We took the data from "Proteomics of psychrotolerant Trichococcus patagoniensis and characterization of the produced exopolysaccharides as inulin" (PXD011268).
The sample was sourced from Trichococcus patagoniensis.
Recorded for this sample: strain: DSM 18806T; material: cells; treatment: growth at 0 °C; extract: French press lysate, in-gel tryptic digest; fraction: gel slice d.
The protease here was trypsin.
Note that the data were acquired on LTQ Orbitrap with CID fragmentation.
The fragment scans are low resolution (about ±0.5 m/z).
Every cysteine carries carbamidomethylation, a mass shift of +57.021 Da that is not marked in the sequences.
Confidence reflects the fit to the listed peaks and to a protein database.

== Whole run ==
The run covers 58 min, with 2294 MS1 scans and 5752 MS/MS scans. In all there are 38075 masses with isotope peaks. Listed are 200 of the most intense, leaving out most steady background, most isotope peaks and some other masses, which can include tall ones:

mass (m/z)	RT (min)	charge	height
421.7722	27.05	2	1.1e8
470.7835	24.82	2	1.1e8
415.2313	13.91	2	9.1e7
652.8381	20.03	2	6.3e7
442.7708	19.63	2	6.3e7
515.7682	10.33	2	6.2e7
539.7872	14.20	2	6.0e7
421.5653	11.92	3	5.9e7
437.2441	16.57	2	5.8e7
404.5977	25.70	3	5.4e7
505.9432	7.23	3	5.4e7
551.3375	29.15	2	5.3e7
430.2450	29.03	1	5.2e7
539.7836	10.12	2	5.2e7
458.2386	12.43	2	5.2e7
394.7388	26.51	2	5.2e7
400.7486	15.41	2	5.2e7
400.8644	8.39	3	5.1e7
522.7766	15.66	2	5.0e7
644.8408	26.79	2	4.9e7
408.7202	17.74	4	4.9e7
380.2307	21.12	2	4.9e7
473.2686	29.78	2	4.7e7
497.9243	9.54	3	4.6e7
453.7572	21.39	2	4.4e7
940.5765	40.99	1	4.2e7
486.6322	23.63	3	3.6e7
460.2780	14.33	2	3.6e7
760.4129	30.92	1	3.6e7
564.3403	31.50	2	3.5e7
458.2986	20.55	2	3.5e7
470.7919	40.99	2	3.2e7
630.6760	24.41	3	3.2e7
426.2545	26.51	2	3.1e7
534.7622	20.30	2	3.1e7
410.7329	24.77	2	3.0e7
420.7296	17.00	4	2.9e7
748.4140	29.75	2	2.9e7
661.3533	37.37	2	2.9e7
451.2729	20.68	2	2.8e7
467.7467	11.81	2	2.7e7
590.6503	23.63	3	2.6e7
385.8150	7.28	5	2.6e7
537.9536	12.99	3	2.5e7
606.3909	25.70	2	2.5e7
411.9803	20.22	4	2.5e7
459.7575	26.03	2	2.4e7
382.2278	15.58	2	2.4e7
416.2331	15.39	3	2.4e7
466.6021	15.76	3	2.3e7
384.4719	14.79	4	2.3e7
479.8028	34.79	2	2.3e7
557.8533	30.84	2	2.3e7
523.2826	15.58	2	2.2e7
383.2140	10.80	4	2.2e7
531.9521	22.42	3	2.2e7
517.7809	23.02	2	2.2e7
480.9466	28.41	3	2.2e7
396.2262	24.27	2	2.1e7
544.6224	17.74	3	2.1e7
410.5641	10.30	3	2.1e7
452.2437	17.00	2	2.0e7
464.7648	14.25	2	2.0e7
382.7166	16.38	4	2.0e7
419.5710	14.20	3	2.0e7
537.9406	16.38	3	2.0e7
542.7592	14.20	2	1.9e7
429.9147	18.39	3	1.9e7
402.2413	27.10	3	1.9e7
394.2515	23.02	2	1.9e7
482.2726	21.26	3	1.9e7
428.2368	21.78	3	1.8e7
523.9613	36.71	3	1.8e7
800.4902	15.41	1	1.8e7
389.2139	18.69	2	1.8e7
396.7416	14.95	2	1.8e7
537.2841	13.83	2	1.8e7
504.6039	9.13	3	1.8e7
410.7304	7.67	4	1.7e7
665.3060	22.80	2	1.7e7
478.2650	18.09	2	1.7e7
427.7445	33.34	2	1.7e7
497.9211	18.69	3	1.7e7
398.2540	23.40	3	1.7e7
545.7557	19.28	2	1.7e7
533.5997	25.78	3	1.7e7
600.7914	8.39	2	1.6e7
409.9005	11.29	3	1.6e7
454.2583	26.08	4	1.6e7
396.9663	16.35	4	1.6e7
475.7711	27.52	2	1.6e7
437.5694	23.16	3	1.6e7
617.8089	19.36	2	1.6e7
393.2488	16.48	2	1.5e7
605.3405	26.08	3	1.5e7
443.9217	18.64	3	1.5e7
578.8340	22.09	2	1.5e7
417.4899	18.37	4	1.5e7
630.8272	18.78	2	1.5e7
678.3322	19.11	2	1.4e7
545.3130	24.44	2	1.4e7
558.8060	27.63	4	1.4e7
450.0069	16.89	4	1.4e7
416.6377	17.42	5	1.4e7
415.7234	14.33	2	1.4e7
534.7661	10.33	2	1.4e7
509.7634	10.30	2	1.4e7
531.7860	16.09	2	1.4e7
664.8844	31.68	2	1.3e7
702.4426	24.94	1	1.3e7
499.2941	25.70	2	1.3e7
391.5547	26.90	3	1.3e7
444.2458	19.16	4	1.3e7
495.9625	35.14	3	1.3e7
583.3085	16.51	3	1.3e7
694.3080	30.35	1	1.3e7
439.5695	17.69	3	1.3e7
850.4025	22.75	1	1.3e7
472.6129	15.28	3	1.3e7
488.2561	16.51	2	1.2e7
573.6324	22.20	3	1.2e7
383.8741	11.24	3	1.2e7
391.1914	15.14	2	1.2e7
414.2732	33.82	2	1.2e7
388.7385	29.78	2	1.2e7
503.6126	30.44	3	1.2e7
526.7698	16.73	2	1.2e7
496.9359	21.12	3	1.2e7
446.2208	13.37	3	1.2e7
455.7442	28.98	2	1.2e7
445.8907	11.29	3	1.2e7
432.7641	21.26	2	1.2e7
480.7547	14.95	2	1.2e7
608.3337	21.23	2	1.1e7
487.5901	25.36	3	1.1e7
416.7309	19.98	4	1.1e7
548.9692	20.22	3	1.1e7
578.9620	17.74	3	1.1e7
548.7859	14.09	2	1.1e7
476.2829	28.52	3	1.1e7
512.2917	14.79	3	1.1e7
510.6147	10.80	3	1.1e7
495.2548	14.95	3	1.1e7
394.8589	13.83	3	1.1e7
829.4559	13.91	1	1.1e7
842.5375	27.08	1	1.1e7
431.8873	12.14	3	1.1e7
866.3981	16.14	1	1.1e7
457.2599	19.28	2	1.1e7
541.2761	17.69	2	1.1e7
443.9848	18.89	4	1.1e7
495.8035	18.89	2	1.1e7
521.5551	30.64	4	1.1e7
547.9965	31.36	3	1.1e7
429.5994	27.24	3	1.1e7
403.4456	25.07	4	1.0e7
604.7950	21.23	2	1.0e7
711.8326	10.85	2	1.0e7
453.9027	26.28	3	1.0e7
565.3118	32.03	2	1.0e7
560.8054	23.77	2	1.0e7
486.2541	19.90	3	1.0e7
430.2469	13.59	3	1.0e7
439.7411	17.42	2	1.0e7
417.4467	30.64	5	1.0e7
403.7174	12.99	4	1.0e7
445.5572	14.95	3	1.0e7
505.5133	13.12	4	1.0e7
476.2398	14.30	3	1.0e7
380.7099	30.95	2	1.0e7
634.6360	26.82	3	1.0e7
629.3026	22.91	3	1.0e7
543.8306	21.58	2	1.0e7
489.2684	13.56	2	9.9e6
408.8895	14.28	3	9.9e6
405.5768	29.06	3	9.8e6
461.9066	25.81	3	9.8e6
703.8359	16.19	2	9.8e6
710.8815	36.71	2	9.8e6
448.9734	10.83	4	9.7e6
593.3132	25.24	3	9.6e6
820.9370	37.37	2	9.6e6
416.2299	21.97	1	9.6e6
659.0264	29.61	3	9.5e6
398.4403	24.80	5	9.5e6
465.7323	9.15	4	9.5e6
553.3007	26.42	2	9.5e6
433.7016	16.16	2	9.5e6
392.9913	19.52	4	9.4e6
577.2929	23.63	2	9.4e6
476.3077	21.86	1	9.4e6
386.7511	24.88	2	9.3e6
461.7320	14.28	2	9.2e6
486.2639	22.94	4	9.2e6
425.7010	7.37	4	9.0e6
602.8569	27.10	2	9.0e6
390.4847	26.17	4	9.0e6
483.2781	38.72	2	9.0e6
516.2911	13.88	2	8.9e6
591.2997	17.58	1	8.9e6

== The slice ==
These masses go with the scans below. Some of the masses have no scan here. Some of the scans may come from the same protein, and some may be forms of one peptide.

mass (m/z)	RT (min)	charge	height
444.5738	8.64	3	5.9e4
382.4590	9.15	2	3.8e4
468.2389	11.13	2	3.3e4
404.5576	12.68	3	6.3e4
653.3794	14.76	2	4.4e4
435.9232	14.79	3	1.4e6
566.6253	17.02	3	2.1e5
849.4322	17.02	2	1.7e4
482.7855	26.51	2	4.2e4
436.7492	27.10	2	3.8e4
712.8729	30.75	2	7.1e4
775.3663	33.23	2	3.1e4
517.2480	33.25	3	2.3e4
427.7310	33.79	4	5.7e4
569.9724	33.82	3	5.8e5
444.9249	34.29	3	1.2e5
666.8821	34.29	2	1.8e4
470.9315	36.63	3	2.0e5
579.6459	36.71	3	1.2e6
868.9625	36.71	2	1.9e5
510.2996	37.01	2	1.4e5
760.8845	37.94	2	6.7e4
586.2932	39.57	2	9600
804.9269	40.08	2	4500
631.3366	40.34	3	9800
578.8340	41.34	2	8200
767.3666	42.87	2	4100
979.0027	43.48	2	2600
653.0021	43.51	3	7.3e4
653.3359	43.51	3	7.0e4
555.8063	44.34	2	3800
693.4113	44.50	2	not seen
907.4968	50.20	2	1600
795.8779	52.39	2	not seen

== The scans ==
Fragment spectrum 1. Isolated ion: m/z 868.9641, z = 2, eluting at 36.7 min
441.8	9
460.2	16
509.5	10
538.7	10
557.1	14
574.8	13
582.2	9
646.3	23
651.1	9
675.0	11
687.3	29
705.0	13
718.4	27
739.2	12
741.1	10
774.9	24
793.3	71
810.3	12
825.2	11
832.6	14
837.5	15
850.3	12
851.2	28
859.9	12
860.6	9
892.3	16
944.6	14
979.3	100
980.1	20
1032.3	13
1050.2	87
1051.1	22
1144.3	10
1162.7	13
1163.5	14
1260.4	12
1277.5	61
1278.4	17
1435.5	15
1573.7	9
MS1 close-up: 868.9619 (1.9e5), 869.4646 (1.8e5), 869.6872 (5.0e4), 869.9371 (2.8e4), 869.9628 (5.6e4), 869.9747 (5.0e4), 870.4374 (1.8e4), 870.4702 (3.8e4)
What each peak is: y_6 = 646.3, y_7 +F = 793.3, y_8 +V = 892.3, y_9 +S = 979.3, y_10 +A = 1050.2, y_11 +L = 1163.5, y_11++ = 582.2, y_13++ +AN = 675.0, y_14 +S = 1435.5, y_14++ = 718.4, y_15++ +I = 774.9, b_7 = 687.3, b_10 +ASV = 944.6, b_12 +FA = 1162.7, y_10-H2O = 1032.3, b_8-NH3 = 741.1, b_12-H2O = 1144.3, b_16-NH3 = 1573.7, y_4 or b_5 = 460.2, b_6-NH3 or y_5-H2O = 557.1, b_13-NH3 or y_12-NH3 = 1260.4, y_12 or b_13 = 1277.5, parent-H2O++ = 859.9, y_9 13C = 980.1, y_10 13C = 1051.1
Assignment: STISANLASVFADQGKK, almost certain, 99%
Source protein: Tyrosine-protein kinase CpsD (C8U37_102132, A0A2T5IQE0)

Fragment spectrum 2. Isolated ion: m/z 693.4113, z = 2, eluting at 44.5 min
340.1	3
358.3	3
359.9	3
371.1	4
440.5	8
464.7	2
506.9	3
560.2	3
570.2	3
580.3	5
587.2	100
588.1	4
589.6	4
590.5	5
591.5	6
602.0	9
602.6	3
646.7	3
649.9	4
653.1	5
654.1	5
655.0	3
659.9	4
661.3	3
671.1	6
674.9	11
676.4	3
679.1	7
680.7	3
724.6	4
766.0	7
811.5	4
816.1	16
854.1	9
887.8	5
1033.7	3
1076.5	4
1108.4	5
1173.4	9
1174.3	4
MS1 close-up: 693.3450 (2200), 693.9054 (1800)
What each peak is: y_6 = 602.0, y_8 +TL = 816.1, y_10 +FL = 1076.5, y_11 +P = 1173.4, y_11++ = 587.2, b_5 = 570.2, b_6 +T = 671.1, b_6-H2O = 653.1, y_11 13C = 1174.3
Assignment: IVPFLTLPGTAEK, more likely than not, 65%
Source protein: Putative 3-demethylubiquinone-9 3-methyltransferase (Glyoxalase superfamily) (C8U37_10690, A0A2T5IMA3), if the peptide is right

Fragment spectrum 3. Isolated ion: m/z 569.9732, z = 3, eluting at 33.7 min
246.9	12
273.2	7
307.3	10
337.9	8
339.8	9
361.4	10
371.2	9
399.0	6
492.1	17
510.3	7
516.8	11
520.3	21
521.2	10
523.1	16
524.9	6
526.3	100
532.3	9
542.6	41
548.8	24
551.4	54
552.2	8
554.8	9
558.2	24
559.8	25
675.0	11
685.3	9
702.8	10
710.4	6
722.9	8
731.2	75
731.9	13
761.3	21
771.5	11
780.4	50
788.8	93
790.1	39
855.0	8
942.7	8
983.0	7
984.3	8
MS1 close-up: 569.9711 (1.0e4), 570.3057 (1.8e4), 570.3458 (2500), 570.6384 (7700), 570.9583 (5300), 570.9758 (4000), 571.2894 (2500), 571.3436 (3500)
What each peak is: y_2 +DL = 246.9, y_4 +YL = 523.1, y_9++ = 558.2, y_13++ = 790.1, b_4 = 492.1, b_6++ +TE = 361.4, b_11++ = 675.0, b_12++ +L = 731.2, b_13++ +D = 788.8, b_13+++ = 526.3, b_3-NH3 = 337.9
Assignment: KLLHTEDYKGYLDL, almost certain, 99%
Source protein: Pyruvate formate-lyase-activating enzyme (C8U37_10828, A0A2T5IKW2)

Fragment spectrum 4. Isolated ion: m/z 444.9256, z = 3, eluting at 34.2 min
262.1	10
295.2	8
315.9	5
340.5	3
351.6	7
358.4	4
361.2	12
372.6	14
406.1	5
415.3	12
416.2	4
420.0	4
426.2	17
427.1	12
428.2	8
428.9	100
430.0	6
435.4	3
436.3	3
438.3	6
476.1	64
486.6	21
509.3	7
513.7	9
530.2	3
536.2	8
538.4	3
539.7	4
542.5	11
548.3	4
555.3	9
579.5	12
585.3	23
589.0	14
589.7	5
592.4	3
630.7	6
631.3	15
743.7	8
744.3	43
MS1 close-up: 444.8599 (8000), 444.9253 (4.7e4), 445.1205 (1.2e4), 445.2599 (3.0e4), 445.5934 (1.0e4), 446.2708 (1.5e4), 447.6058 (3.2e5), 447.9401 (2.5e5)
What each peak is: y_2 +SR = 262.1, y_3 +V = 361.2, y_4 +D = 476.1, y_5++ +I = 295.2, y_6++ +L = 351.6, b_5 = 631.3, b_6 +L = 744.3, b_6++ = 372.6, b_7++ +I = 428.9, b_8++ +D = 486.6, b_9++ +V = 536.2
Assignment: M(+15.99)KLIELIDVSR, almost certain, 99%
Source protein: Putative hemin import ATP-binding protein HrtA (C8U37_1077, A0A2T5ILH9)

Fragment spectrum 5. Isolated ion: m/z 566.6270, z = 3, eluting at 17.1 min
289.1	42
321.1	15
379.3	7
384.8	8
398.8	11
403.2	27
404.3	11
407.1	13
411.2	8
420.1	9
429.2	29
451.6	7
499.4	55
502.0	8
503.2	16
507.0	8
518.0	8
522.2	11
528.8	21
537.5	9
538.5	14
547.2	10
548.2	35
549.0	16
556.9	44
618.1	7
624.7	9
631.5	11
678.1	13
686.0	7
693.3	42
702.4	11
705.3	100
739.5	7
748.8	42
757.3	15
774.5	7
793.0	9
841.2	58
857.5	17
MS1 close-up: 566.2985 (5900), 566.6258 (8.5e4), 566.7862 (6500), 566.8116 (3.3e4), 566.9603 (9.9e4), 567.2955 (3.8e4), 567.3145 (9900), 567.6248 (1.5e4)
What each peak is: y_2 +NR = 289.1, y_4 +VD = 503.2, y_5 +K = 631.5, y_7 +PE = 857.5, y_7++ = 429.2, y_10++ +DLY = 624.7, y_11++ +H = 693.3, y_12++ +Q = 757.3, y_13++ +A = 793.0, b_7 = 841.2, b_12++ = 705.3, b_5-H2O = 547.2, b_5-NH3 = 548.2
Assignment: LAQHDLYPEKVDNR, almost certain, 99%
Source protein: NADPH-dependent 7-cyano-7-deazaguanine reductase (queF, A0A2T5IBA1)

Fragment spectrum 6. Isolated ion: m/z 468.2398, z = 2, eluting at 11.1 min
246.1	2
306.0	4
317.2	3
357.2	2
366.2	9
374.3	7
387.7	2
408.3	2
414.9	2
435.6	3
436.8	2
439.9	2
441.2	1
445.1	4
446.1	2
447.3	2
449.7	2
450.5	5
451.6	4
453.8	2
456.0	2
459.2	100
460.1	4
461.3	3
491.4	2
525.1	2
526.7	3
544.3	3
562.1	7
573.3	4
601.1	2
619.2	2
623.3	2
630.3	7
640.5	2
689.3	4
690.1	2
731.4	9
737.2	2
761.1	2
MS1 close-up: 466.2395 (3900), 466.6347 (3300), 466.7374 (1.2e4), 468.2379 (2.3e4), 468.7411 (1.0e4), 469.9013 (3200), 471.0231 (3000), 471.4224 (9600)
What each peak is: -
Assignment: none found

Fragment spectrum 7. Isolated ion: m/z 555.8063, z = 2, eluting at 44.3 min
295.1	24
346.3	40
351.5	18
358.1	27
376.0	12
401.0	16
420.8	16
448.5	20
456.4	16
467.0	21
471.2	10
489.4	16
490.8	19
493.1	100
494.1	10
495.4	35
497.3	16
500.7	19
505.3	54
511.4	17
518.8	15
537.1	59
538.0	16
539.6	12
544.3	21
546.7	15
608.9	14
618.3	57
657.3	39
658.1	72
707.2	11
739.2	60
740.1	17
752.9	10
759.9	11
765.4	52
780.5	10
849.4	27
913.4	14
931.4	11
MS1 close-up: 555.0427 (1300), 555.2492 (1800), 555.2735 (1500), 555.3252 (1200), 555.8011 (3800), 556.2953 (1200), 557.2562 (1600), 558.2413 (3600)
What each peak is: y_3 +NPK = 358.1, y_4 +F = 505.3, y_5 +I = 618.3, y_6 +F = 765.4, b_3 +TPF = 346.3, b_4 +F = 493.1, b_7-H2O = 849.4, parent-H2O++ = 546.7, b_4 13C = 494.1
Assignment: TPFFIFNPK, almost certain, 98%
Source protein: Triosephosphate isomerase (C8U37_11143, A0A2T5IJF8)

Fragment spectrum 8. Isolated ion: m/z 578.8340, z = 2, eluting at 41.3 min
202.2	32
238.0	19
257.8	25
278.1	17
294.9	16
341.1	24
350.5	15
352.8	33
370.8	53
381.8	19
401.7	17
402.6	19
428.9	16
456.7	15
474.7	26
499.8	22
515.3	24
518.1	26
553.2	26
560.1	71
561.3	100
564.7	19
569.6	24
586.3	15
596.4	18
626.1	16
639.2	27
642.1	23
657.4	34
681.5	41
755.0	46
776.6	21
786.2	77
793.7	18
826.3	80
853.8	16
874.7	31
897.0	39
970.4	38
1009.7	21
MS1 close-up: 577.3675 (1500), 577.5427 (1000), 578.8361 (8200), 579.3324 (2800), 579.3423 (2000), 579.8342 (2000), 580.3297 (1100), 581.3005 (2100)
What each peak is: y_5 = 515.3, y_6 +A = 586.3, y_7 +A = 657.4, y_8 +E = 786.2, y_10 +AL = 970.4, b_3 +GEA = 257.8, b_4 +L = 370.8, b_5 +E = 499.8, b_7 +AA = 642.1, b_8 +I = 755.0, b_9 +A = 826.3, b_10 +A = 897.0, b_4-H2O = 352.8, parent-H2O++ = 569.6
Assignment: GEALEAAIAALK, almost certain, 99%
Source protein: Phosphoglycerate kinase (pgk, A0A2T5IN96)

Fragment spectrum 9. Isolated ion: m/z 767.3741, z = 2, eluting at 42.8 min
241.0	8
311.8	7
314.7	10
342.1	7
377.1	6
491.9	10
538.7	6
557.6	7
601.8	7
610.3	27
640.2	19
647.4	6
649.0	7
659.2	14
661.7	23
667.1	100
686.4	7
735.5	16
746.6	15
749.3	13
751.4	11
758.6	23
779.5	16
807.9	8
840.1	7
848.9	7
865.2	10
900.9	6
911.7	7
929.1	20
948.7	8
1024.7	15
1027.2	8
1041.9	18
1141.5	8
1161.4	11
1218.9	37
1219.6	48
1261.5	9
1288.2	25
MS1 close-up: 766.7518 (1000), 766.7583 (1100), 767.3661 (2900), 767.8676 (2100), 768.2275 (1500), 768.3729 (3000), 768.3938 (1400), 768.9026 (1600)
What each peak is: y_3 +MVK = 377.1, y_4 +D = 491.9, y_7 +M(+15.99)LI = 865.2, y_10 +PEQ = 1219.6, y_10++ = 610.3, y_11++ +N = 667.1, b_3 +AEN = 314.7, b_8 = 929.1, b_11 +IDM = 1288.2
Assignment: AENPEQM(+15.99)LIDMVK, almost certain, 98%
Source protein: Triosephosphate isomerase (C8U37_11143, A0A2T5IJF8)

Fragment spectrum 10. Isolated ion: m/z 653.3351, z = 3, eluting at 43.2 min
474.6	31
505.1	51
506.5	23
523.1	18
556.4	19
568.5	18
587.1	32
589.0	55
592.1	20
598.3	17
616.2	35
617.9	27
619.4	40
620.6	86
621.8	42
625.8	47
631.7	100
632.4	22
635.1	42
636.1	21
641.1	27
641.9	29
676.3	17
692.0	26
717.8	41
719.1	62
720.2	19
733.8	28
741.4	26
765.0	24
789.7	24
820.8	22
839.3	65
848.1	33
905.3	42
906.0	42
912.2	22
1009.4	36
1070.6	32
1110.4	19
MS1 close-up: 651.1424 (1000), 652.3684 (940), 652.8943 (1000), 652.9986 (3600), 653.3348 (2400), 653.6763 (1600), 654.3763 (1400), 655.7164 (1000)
What each peak is: y_4 = 505.1, y_7 +FFI = 912.2, y_8 +P = 1009.4, y_9 +T = 1110.4, y_11++ +IK = 676.3, y_12++ +N = 733.8, y_14++ +TQ = 848.1, y_15++ +D = 905.3, b_6 = 719.1, b_8++ +KT = 474.6, b_9++ +P = 523.1, b_15++ = 906.0, b_6 13C = 720.2
Assignment: M(+15.99)DTQNIKTPFFIFNPK isolated at M+1, highly likely, 85%
Source protein: Triosephosphate isomerase (C8U37_11143, A0A2T5IJF8)

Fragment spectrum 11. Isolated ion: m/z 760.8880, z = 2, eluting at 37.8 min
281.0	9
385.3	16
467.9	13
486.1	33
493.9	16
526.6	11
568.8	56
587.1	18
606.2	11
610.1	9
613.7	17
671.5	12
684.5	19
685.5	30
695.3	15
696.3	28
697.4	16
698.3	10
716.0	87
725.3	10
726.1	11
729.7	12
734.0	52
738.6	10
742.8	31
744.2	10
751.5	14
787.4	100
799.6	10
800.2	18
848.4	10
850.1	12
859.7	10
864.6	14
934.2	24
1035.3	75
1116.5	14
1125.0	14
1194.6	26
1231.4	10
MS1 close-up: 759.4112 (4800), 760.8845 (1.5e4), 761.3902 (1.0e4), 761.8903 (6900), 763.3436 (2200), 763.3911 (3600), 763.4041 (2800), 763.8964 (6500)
What each peak is: y_7 = 787.4, y_8 +F = 934.2, y_9 +T = 1035.3, b_5 = 486.1, b_6 +T = 587.1, b_7 +F = 734.0, b_12 = 1231.4, y_10-H2O = 1116.5, b_5-H2O or y_8++ = 467.9
Assignment: SADLVTFPLSAEDR, highly likely, 90%
Source protein: Peptide deformylase (def, A0A2T5IRD1)

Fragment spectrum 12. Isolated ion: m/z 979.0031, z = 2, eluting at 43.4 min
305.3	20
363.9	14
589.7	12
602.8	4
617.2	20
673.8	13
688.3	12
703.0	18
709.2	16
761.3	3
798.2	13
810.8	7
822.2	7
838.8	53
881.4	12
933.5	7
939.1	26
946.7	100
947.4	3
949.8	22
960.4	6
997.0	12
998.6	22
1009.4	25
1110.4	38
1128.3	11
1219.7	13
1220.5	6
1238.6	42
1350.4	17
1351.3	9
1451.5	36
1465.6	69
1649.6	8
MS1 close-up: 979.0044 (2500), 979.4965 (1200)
What each peak is: y_8 = 1009.4, y_9 +T = 1110.4, y_10 +K = 1238.6, y_12 +NI = 1465.6, b_3 +M(+15.99)DT = 363.9, y_14-H2O++ = 838.8
Assignment: M(+15.99)DTQNIKTPFFIFNPK, highly likely, 90%
Source protein: Triosephosphate isomerase (C8U37_11143, A0A2T5IJF8)

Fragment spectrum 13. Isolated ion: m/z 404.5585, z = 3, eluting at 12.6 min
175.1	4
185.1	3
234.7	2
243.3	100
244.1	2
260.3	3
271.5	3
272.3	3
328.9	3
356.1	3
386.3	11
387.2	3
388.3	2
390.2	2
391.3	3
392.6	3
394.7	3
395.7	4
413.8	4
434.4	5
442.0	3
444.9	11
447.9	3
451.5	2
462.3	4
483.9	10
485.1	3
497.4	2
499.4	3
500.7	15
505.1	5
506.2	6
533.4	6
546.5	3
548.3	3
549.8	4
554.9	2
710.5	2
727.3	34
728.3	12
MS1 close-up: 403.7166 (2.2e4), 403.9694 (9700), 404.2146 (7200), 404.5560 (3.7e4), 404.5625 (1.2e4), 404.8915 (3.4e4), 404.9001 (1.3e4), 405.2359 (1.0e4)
What each peak is: y_1 +R = 175.1, y_2 +P = 272.3, y_7++ = 413.8, b_3 +NRD = 386.3, b_4 +L = 499.4, b_6 +ID = 727.3, a_2 or y_4++ = 243.3, b_3 13C = 387.2, b_6 13C = 728.3
Assignment: NRDLIDGRPR, almost certain, 99%
Source protein: Small ribosomal subunit protein uS14 (rpsN, A0A2T5IQ22)

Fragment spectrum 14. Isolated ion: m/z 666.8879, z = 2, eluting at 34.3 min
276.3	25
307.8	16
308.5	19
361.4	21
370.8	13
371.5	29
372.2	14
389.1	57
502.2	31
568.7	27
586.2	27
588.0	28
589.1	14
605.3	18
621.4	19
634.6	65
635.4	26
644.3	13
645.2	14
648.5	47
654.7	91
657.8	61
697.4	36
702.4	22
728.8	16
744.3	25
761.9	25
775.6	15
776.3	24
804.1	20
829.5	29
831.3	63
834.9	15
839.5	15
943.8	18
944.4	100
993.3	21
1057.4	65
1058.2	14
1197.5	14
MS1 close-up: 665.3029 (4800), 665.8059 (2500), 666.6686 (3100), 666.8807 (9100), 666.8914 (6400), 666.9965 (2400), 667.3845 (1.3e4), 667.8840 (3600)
What each peak is: y_6 = 702.4, y_7 +E = 831.3, y_8 +I = 944.4, y_9 +L = 1057.4, b_3 +M(+15.99)KL = 389.1, b_4 +I = 502.2, b_6 +EL = 744.3, b_3-NH3 = 372.2, b_7-H2O = 839.5, a_7 = 829.5, parent-H2O++ = 657.8, y_9 13C = 1058.2
Assignment: M(+15.99)KLIELIDVSR, almost certain, 99%
Source protein: Putative hemin import ATP-binding protein HrtA (C8U37_1077, A0A2T5ILH9)

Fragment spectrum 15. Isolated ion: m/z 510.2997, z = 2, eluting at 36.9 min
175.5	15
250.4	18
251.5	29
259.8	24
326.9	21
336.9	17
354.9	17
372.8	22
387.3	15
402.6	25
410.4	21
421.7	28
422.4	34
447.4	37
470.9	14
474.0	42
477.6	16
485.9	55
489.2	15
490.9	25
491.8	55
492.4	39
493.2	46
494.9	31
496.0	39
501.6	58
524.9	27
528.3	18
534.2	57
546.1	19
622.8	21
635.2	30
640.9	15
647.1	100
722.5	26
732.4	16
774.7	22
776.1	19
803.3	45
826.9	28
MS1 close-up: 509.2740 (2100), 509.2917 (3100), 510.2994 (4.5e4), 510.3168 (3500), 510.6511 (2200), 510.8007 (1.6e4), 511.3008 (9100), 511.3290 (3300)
What each peak is: y_4 = 534.2, y_5 +I = 647.1, y_7 +GV = 803.3, b_4 = 372.8, b_5 +I = 485.9, b_4-H2O = 354.9
Assignment: TDGVIFVIR, almost certain, 99%
Source protein: Tyrosine-protein kinase CpsD (C8U37_102132, A0A2T5IQE0)

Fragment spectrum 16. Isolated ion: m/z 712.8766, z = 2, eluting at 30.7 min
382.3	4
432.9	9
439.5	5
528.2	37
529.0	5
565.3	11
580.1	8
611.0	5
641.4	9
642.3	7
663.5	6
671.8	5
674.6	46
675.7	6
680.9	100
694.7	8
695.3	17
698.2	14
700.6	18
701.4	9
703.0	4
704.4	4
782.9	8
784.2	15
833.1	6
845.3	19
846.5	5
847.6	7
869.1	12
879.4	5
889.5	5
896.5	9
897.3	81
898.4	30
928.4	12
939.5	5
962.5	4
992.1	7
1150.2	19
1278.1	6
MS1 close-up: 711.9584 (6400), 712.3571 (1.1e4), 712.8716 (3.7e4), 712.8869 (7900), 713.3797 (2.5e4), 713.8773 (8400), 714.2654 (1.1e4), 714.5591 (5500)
What each peak is: y_5 = 528.2, y_6 +I = 641.4, y_8 +GF = 845.3, y_10++ +HM(+15.99) = 565.3, b_4 = 432.9, b_5 +M(+15.99) = 580.1, b_7 +GF = 784.2, b_8 +I = 897.3, b_11 +PGV = 1150.2, b_8-H2O = 879.4, y_8 13C = 846.5, b_8 13C = 898.4
Assignment: (-17.03)-QLAHM(+15.99)GFIPGVQK, almost certain, 99%
Source protein: Small ribosomal subunit protein uS14 (rpsN, A0A2T5IQ22)

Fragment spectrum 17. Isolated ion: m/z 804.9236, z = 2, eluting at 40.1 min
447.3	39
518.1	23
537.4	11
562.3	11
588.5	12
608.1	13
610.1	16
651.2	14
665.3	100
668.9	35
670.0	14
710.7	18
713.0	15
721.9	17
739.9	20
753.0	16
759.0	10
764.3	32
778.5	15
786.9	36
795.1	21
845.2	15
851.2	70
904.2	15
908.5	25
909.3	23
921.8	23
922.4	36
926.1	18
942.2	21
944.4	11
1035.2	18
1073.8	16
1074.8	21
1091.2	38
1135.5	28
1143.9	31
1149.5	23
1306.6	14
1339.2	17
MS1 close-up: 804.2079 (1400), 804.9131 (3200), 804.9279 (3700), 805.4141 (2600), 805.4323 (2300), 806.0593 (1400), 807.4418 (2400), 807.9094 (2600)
Against scan 1, the neutral mass is about 128.08 Da lighter. Shared peaks include scan 1's b_10. Moved by the same mass: scan 1's y_6 to 518.1 (y_5 here), y_7 to 665.3 (y_6 here), y_8 to 764.3 (y_7 here), y_9 to 851.2 (y_8 here), y_10 to 922.4 (y_9 here).
What each peak is: y_4 = 447.3, y_5 +A = 518.1, y_6 +F = 665.3, y_7 +V = 764.3, y_8 +S = 851.2, y_9 +A = 922.4, y_10 +L = 1035.2, y_11 +N = 1149.5, y_14++ +ISA = 710.7, b_9 = 845.2, b_10 +V = 944.4, b_11 +F = 1091.2
Assignment: STISANLASVFADQGK, almost certain, 99%
Source protein: Tyrosine-protein kinase CpsD (C8U37_102132, A0A2T5IQE0)

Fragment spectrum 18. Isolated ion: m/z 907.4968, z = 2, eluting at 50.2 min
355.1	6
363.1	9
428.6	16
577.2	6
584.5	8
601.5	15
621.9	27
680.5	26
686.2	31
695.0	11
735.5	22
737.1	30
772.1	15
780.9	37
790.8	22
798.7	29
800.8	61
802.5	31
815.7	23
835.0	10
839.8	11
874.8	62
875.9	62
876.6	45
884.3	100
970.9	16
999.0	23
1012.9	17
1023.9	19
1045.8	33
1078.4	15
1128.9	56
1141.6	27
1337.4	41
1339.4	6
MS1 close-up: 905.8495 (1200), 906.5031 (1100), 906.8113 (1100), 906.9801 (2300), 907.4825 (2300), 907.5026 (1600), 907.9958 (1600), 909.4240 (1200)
What each peak is: -
Assignment: unassigned

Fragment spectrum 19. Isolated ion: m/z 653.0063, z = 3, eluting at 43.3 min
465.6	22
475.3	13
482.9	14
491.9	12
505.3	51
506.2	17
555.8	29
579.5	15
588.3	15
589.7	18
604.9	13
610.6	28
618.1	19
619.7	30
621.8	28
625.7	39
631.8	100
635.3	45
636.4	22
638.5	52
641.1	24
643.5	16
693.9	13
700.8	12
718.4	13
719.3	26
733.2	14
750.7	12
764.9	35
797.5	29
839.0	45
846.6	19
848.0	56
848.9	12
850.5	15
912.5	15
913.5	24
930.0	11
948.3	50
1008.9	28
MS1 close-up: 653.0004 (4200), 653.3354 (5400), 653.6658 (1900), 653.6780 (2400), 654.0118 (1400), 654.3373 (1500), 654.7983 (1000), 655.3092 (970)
What each peak is: y_5 = 618.1, y_7 +FF = 912.5, y_9++ +TP = 555.8, y_10++ +K = 619.7, y_12++ +NI = 733.2, y_13++ +Q = 797.5, y_14++ +T = 848.0, b_4 = 491.9, b_6 +NI = 719.3, b_8 +KT = 948.3, y_4 or y_8++ = 505.3
Assignment: M(+15.99)DTQNIKTPFFIFNPK, almost certain, 99%
Source protein: Triosephosphate isomerase (C8U37_11143, A0A2T5IJF8)

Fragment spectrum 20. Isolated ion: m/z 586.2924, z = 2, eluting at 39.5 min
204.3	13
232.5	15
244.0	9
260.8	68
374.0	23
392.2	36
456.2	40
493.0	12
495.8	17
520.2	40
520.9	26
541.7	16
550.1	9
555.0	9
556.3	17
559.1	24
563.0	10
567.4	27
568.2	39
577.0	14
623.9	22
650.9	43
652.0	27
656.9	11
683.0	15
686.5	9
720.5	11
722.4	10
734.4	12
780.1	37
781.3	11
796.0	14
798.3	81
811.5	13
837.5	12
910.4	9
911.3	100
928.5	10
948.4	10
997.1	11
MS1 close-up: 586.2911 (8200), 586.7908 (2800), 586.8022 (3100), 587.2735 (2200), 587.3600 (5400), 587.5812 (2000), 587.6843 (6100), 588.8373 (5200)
What each peak is: y_3 +GCR = 392.2, y_4 +Q = 520.2, y_5 +M = 650.9, y_6 +F = 798.3, y_7 +I = 911.3, y_7++ = 456.2, b_2 +FI = 260.8, b_3 +I = 374.0, b_4 +F = 520.9, b_6 +MQ = 780.1, b_8 +GC = 997.1, parent-H2O++ = 577.0, b_6 13C = 781.3
Assignment: FIIFMQGCR, almost certain, 99%
Source protein: Pyruvate formate-lyase-activating enzyme (C8U37_10828, A0A2T5IKW2)

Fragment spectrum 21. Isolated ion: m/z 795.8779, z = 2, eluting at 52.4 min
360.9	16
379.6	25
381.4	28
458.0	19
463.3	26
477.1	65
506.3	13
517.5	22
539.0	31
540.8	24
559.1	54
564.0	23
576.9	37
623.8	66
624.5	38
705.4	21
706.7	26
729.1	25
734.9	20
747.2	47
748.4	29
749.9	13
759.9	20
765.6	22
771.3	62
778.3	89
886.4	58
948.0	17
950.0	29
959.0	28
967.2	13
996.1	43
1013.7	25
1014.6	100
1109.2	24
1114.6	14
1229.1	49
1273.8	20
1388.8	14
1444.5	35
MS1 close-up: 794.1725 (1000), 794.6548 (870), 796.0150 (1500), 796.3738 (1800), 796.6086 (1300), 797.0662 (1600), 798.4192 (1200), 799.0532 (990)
What each peak is: y_4 = 477.1, y_6 +FF = 771.3, y_7 +D = 886.4, y_8 +Q = 1014.6, y_11 +NFI = 1388.8, b_6 = 705.4, b_8 +DF = 967.2, b_9 +F = 1114.6, b_12 +DNT = 1444.5, b_5-H2O = 559.1
Assignment: TTNFIQDFFDNTK, almost certain, 99%
Source protein: Diadenylate cyclase (dacA, A0A2T5INX1)

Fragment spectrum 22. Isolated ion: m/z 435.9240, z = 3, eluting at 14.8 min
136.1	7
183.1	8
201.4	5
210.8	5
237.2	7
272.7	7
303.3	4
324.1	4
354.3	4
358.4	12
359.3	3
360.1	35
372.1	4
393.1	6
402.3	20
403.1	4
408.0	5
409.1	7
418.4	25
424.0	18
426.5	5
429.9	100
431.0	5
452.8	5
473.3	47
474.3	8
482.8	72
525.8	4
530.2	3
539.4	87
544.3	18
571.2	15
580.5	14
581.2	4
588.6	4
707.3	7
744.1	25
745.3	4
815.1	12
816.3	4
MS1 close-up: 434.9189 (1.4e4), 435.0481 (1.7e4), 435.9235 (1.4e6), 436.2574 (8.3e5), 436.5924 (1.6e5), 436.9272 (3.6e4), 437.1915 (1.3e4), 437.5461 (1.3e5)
What each peak is: y_2 +RK = 303.3, y_3 +V = 402.3, y_4 +A = 473.3, y_4++ = 237.2, y_5 +A = 544.3, y_5++ = 272.7, y_6 +Y = 707.3, y_7++ +K = 418.4, y_8++ +E = 482.8, y_9++ +I = 539.4, y_9+++ = 360.1, b_8++ = 452.8, b_10++ +VR = 580.5, b_3-H2O = 324.1, b_5-H2O = 581.2, parent-H2O+++ = 429.9, imm(Y) = 136.1, y_3 13C = 403.1, y_4 13C = 474.3
Assignment: EVIEKYAAVRK, almost certain, 99%
Source protein: Small ribosomal subunit protein uS14 (rpsN, A0A2T5IQ22)

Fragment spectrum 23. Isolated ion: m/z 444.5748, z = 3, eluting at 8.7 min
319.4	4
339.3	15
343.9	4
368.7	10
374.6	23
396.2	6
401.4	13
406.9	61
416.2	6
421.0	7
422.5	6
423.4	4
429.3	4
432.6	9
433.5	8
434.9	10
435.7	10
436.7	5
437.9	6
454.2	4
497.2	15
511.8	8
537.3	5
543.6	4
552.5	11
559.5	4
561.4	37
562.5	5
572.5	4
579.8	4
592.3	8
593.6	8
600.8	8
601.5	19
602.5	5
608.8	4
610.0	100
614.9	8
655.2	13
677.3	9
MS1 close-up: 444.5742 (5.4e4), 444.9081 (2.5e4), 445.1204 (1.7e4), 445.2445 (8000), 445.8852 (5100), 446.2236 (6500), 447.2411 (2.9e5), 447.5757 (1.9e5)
What each peak is: y_5 = 677.3, y_8++ +DSN = 497.2, y_9++ +K = 561.4, y_9+++ = 374.6, y_10++ +P = 610.0, y_10+++ = 406.9, b_4 = 454.2, b_6 +SN = 655.2, b_9++ +PNR = 511.8, y_9-H2O++ = 552.5, y_10-H2O++ = 600.8, y_5++ or b_3 = 339.3
Assignment: LPKDSNPNRYK, almost certain, 99%
Source protein: Small ribosomal subunit protein uS14 (rpsN, A0A2T5IQ22)

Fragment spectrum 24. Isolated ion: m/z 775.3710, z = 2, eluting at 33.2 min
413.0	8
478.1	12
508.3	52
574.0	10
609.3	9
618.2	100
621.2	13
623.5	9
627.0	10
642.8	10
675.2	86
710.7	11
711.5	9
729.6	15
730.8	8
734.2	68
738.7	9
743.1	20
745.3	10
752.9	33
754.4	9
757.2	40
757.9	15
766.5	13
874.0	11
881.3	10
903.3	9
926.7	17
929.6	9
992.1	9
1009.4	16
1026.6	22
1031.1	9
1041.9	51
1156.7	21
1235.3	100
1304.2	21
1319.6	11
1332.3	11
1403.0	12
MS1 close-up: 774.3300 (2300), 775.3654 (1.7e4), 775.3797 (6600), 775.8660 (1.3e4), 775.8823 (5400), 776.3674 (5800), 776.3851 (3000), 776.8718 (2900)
Compared with scan 9, the neutral mass is about 15.99 Da heavier. Shifted by that mass, divided by the ion's charge: scan 9's b_11 to 1304.2, y_4 to 508.3, y_7 to 881.3, y_10 to 1235.3, y_10++ to 618.2.
What each peak is: y_4 = 508.3, y_5 +I = 621.2, y_6 +L = 734.2, y_7 +M(+15.99) = 881.3, y_8 +Q = 1009.4, y_10 +PE = 1235.3, y_10++ = 618.2, y_11++ +N = 675.2, b_11 = 1304.2, y_10-H2O++ = 609.3, parent-H2O++ = 766.5
Assignment: AENPEQM(+15.99)LIDM(+15.99)VK, almost certain, 99%
Source protein: Triosephosphate isomerase (C8U37_11143, A0A2T5IJF8)

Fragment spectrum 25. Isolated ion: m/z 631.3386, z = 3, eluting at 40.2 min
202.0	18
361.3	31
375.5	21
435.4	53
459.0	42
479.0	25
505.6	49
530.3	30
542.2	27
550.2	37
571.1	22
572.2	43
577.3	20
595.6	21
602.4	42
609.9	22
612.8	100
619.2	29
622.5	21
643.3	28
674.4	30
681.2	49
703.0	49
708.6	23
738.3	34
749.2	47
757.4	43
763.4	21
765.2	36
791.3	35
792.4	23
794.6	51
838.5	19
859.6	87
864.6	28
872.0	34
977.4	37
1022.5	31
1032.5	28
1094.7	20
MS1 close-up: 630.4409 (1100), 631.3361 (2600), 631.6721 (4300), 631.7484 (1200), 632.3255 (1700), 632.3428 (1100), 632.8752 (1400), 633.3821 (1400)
What each peak is: y_5 = 602.4, y_6 +F = 749.2, y_6++ = 375.5, y_9 +SAD = 1022.5, b_7 = 757.4, b_9++ +LS = 479.0, b_11++ +AD = 572.2, b_13++ +FA = 681.2, b_14++ +N = 738.3, b_16++ +LE = 859.6, a_3 = 361.3, y_7 or y_16-NH3++ = 864.6
Assignment: M(+15.99)KIAPSILSADFANLER, almost certain, 99%
Source protein: Ribulose-phosphate 3-epimerase (rpe, A0A2T5IJJ0)

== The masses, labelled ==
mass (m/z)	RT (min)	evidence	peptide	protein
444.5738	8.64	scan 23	LPKDSNPNRYK	rpsN
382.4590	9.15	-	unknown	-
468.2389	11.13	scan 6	unknown	-
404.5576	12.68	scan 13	NRDLIDGRPR	rpsN
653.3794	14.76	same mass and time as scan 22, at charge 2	EVIEKYAAVRK	rpsN
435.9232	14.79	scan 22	EVIEKYAAVRK	rpsN
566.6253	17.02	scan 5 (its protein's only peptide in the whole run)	LAQHDLYPEKVDNR	queF (rests on one peptide)
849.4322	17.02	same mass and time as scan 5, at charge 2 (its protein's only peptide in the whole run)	LAQHDLYPEKVDNR	queF (rests on one peptide)
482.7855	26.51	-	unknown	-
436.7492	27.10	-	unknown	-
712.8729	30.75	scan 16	(-17.03)-QLAHM(+15.99)GFIPGVQK	rpsN
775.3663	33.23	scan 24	AENPEQM(+15.99)LIDM(+15.99)VK	Triosephosphate isomerase (A0A2T5IJF8)
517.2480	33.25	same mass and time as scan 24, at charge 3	AENPEQM(+15.99)LIDM(+15.99)VK	Triosephosphate isomerase (A0A2T5IJF8)
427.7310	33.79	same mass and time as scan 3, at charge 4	KLLHTEDYKGYLDL	Pyruvate formate-lyase-activating enzyme (A0A2T5IKW2)
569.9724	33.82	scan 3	KLLHTEDYKGYLDL	Pyruvate formate-lyase-activating enzyme (A0A2T5IKW2)
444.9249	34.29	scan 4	M(+15.99)KLIELIDVSR	Putative hemin import ATP-binding protein HrtA (A0A2T5ILH9)
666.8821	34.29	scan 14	M(+15.99)KLIELIDVSR	Putative hemin import ATP-binding protein HrtA (A0A2T5ILH9)
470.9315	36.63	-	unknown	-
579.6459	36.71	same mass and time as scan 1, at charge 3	STISANLASVFADQGKK	Tyrosine-protein kinase CpsD (A0A2T5IQE0)
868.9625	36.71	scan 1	STISANLASVFADQGKK	Tyrosine-protein kinase CpsD (A0A2T5IQE0)
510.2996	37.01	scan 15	TDGVIFVIR	Tyrosine-protein kinase CpsD (A0A2T5IQE0)
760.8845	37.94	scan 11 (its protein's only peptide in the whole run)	SADLVTFPLSAEDR	def (rests on one peptide)
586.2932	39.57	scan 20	FIIFMQGCR	Pyruvate formate-lyase-activating enzyme (A0A2T5IKW2)
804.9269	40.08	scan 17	STISANLASVFADQGK	Tyrosine-protein kinase CpsD (A0A2T5IQE0)
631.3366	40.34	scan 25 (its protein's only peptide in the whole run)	M(+15.99)KIAPSILSADFANLER	rpe (rests on one peptide)
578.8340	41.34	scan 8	GEALEAAIAALK	pgk
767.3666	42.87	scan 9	AENPEQM(+15.99)LIDMVK	Triosephosphate isomerase (A0A2T5IJF8)
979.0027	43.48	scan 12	M(+15.99)DTQNIKTPFFIFNPK	Triosephosphate isomerase (A0A2T5IJF8)
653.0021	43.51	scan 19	M(+15.99)DTQNIKTPFFIFNPK	Triosephosphate isomerase (A0A2T5IJF8)
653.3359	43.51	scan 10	M(+15.99)DTQNIKTPFFIFNPK isolated at M+1	Triosephosphate isomerase (A0A2T5IJF8)
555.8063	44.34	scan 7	TPFFIFNPK	Triosephosphate isomerase (A0A2T5IJF8)
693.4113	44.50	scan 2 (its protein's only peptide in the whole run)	IVPFLTLPGTAEK (uncertain)	Putative 3-demethylubiquinone-9 3-methyltransferase (Glyoxalase superfamily) (A0A2T5IMA3), if the peptide is right (rests on one peptide)
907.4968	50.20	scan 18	unknown	-
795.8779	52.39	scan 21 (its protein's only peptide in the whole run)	TTNFIQDFFDNTK	dacA (rests on one peptide)

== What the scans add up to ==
- Scans 1, 15 and 17: 3 peptides of Tyrosine-protein kinase CpsD (C8U37_102132, A0A2T5IQE0). These scans cover residues 67-83 and 186-194 of its 252 residues.
- Scans 3 and 20: 2 peptides of Pyruvate formate-lyase-activating enzyme (C8U37_10828, A0A2T5IKW2). These scans cover residues 25-33 and 240-253 of its 253 residues.
- Scans 7, 9, 10, 12, 19 and 24: 3 peptides of Triosephosphate isomerase (C8U37_11143, A0A2T5IJF8). These scans cover residues 1-16 and 209-221 of its 235 residues.
- Scans 13, 16, 22 and 23: 4 peptides of Small ribosomal subunit protein uS14 (rpsN, A0A2T5IQ22). These scans cover residues 15-25, 39-59 and 74-86 of its 89 residues.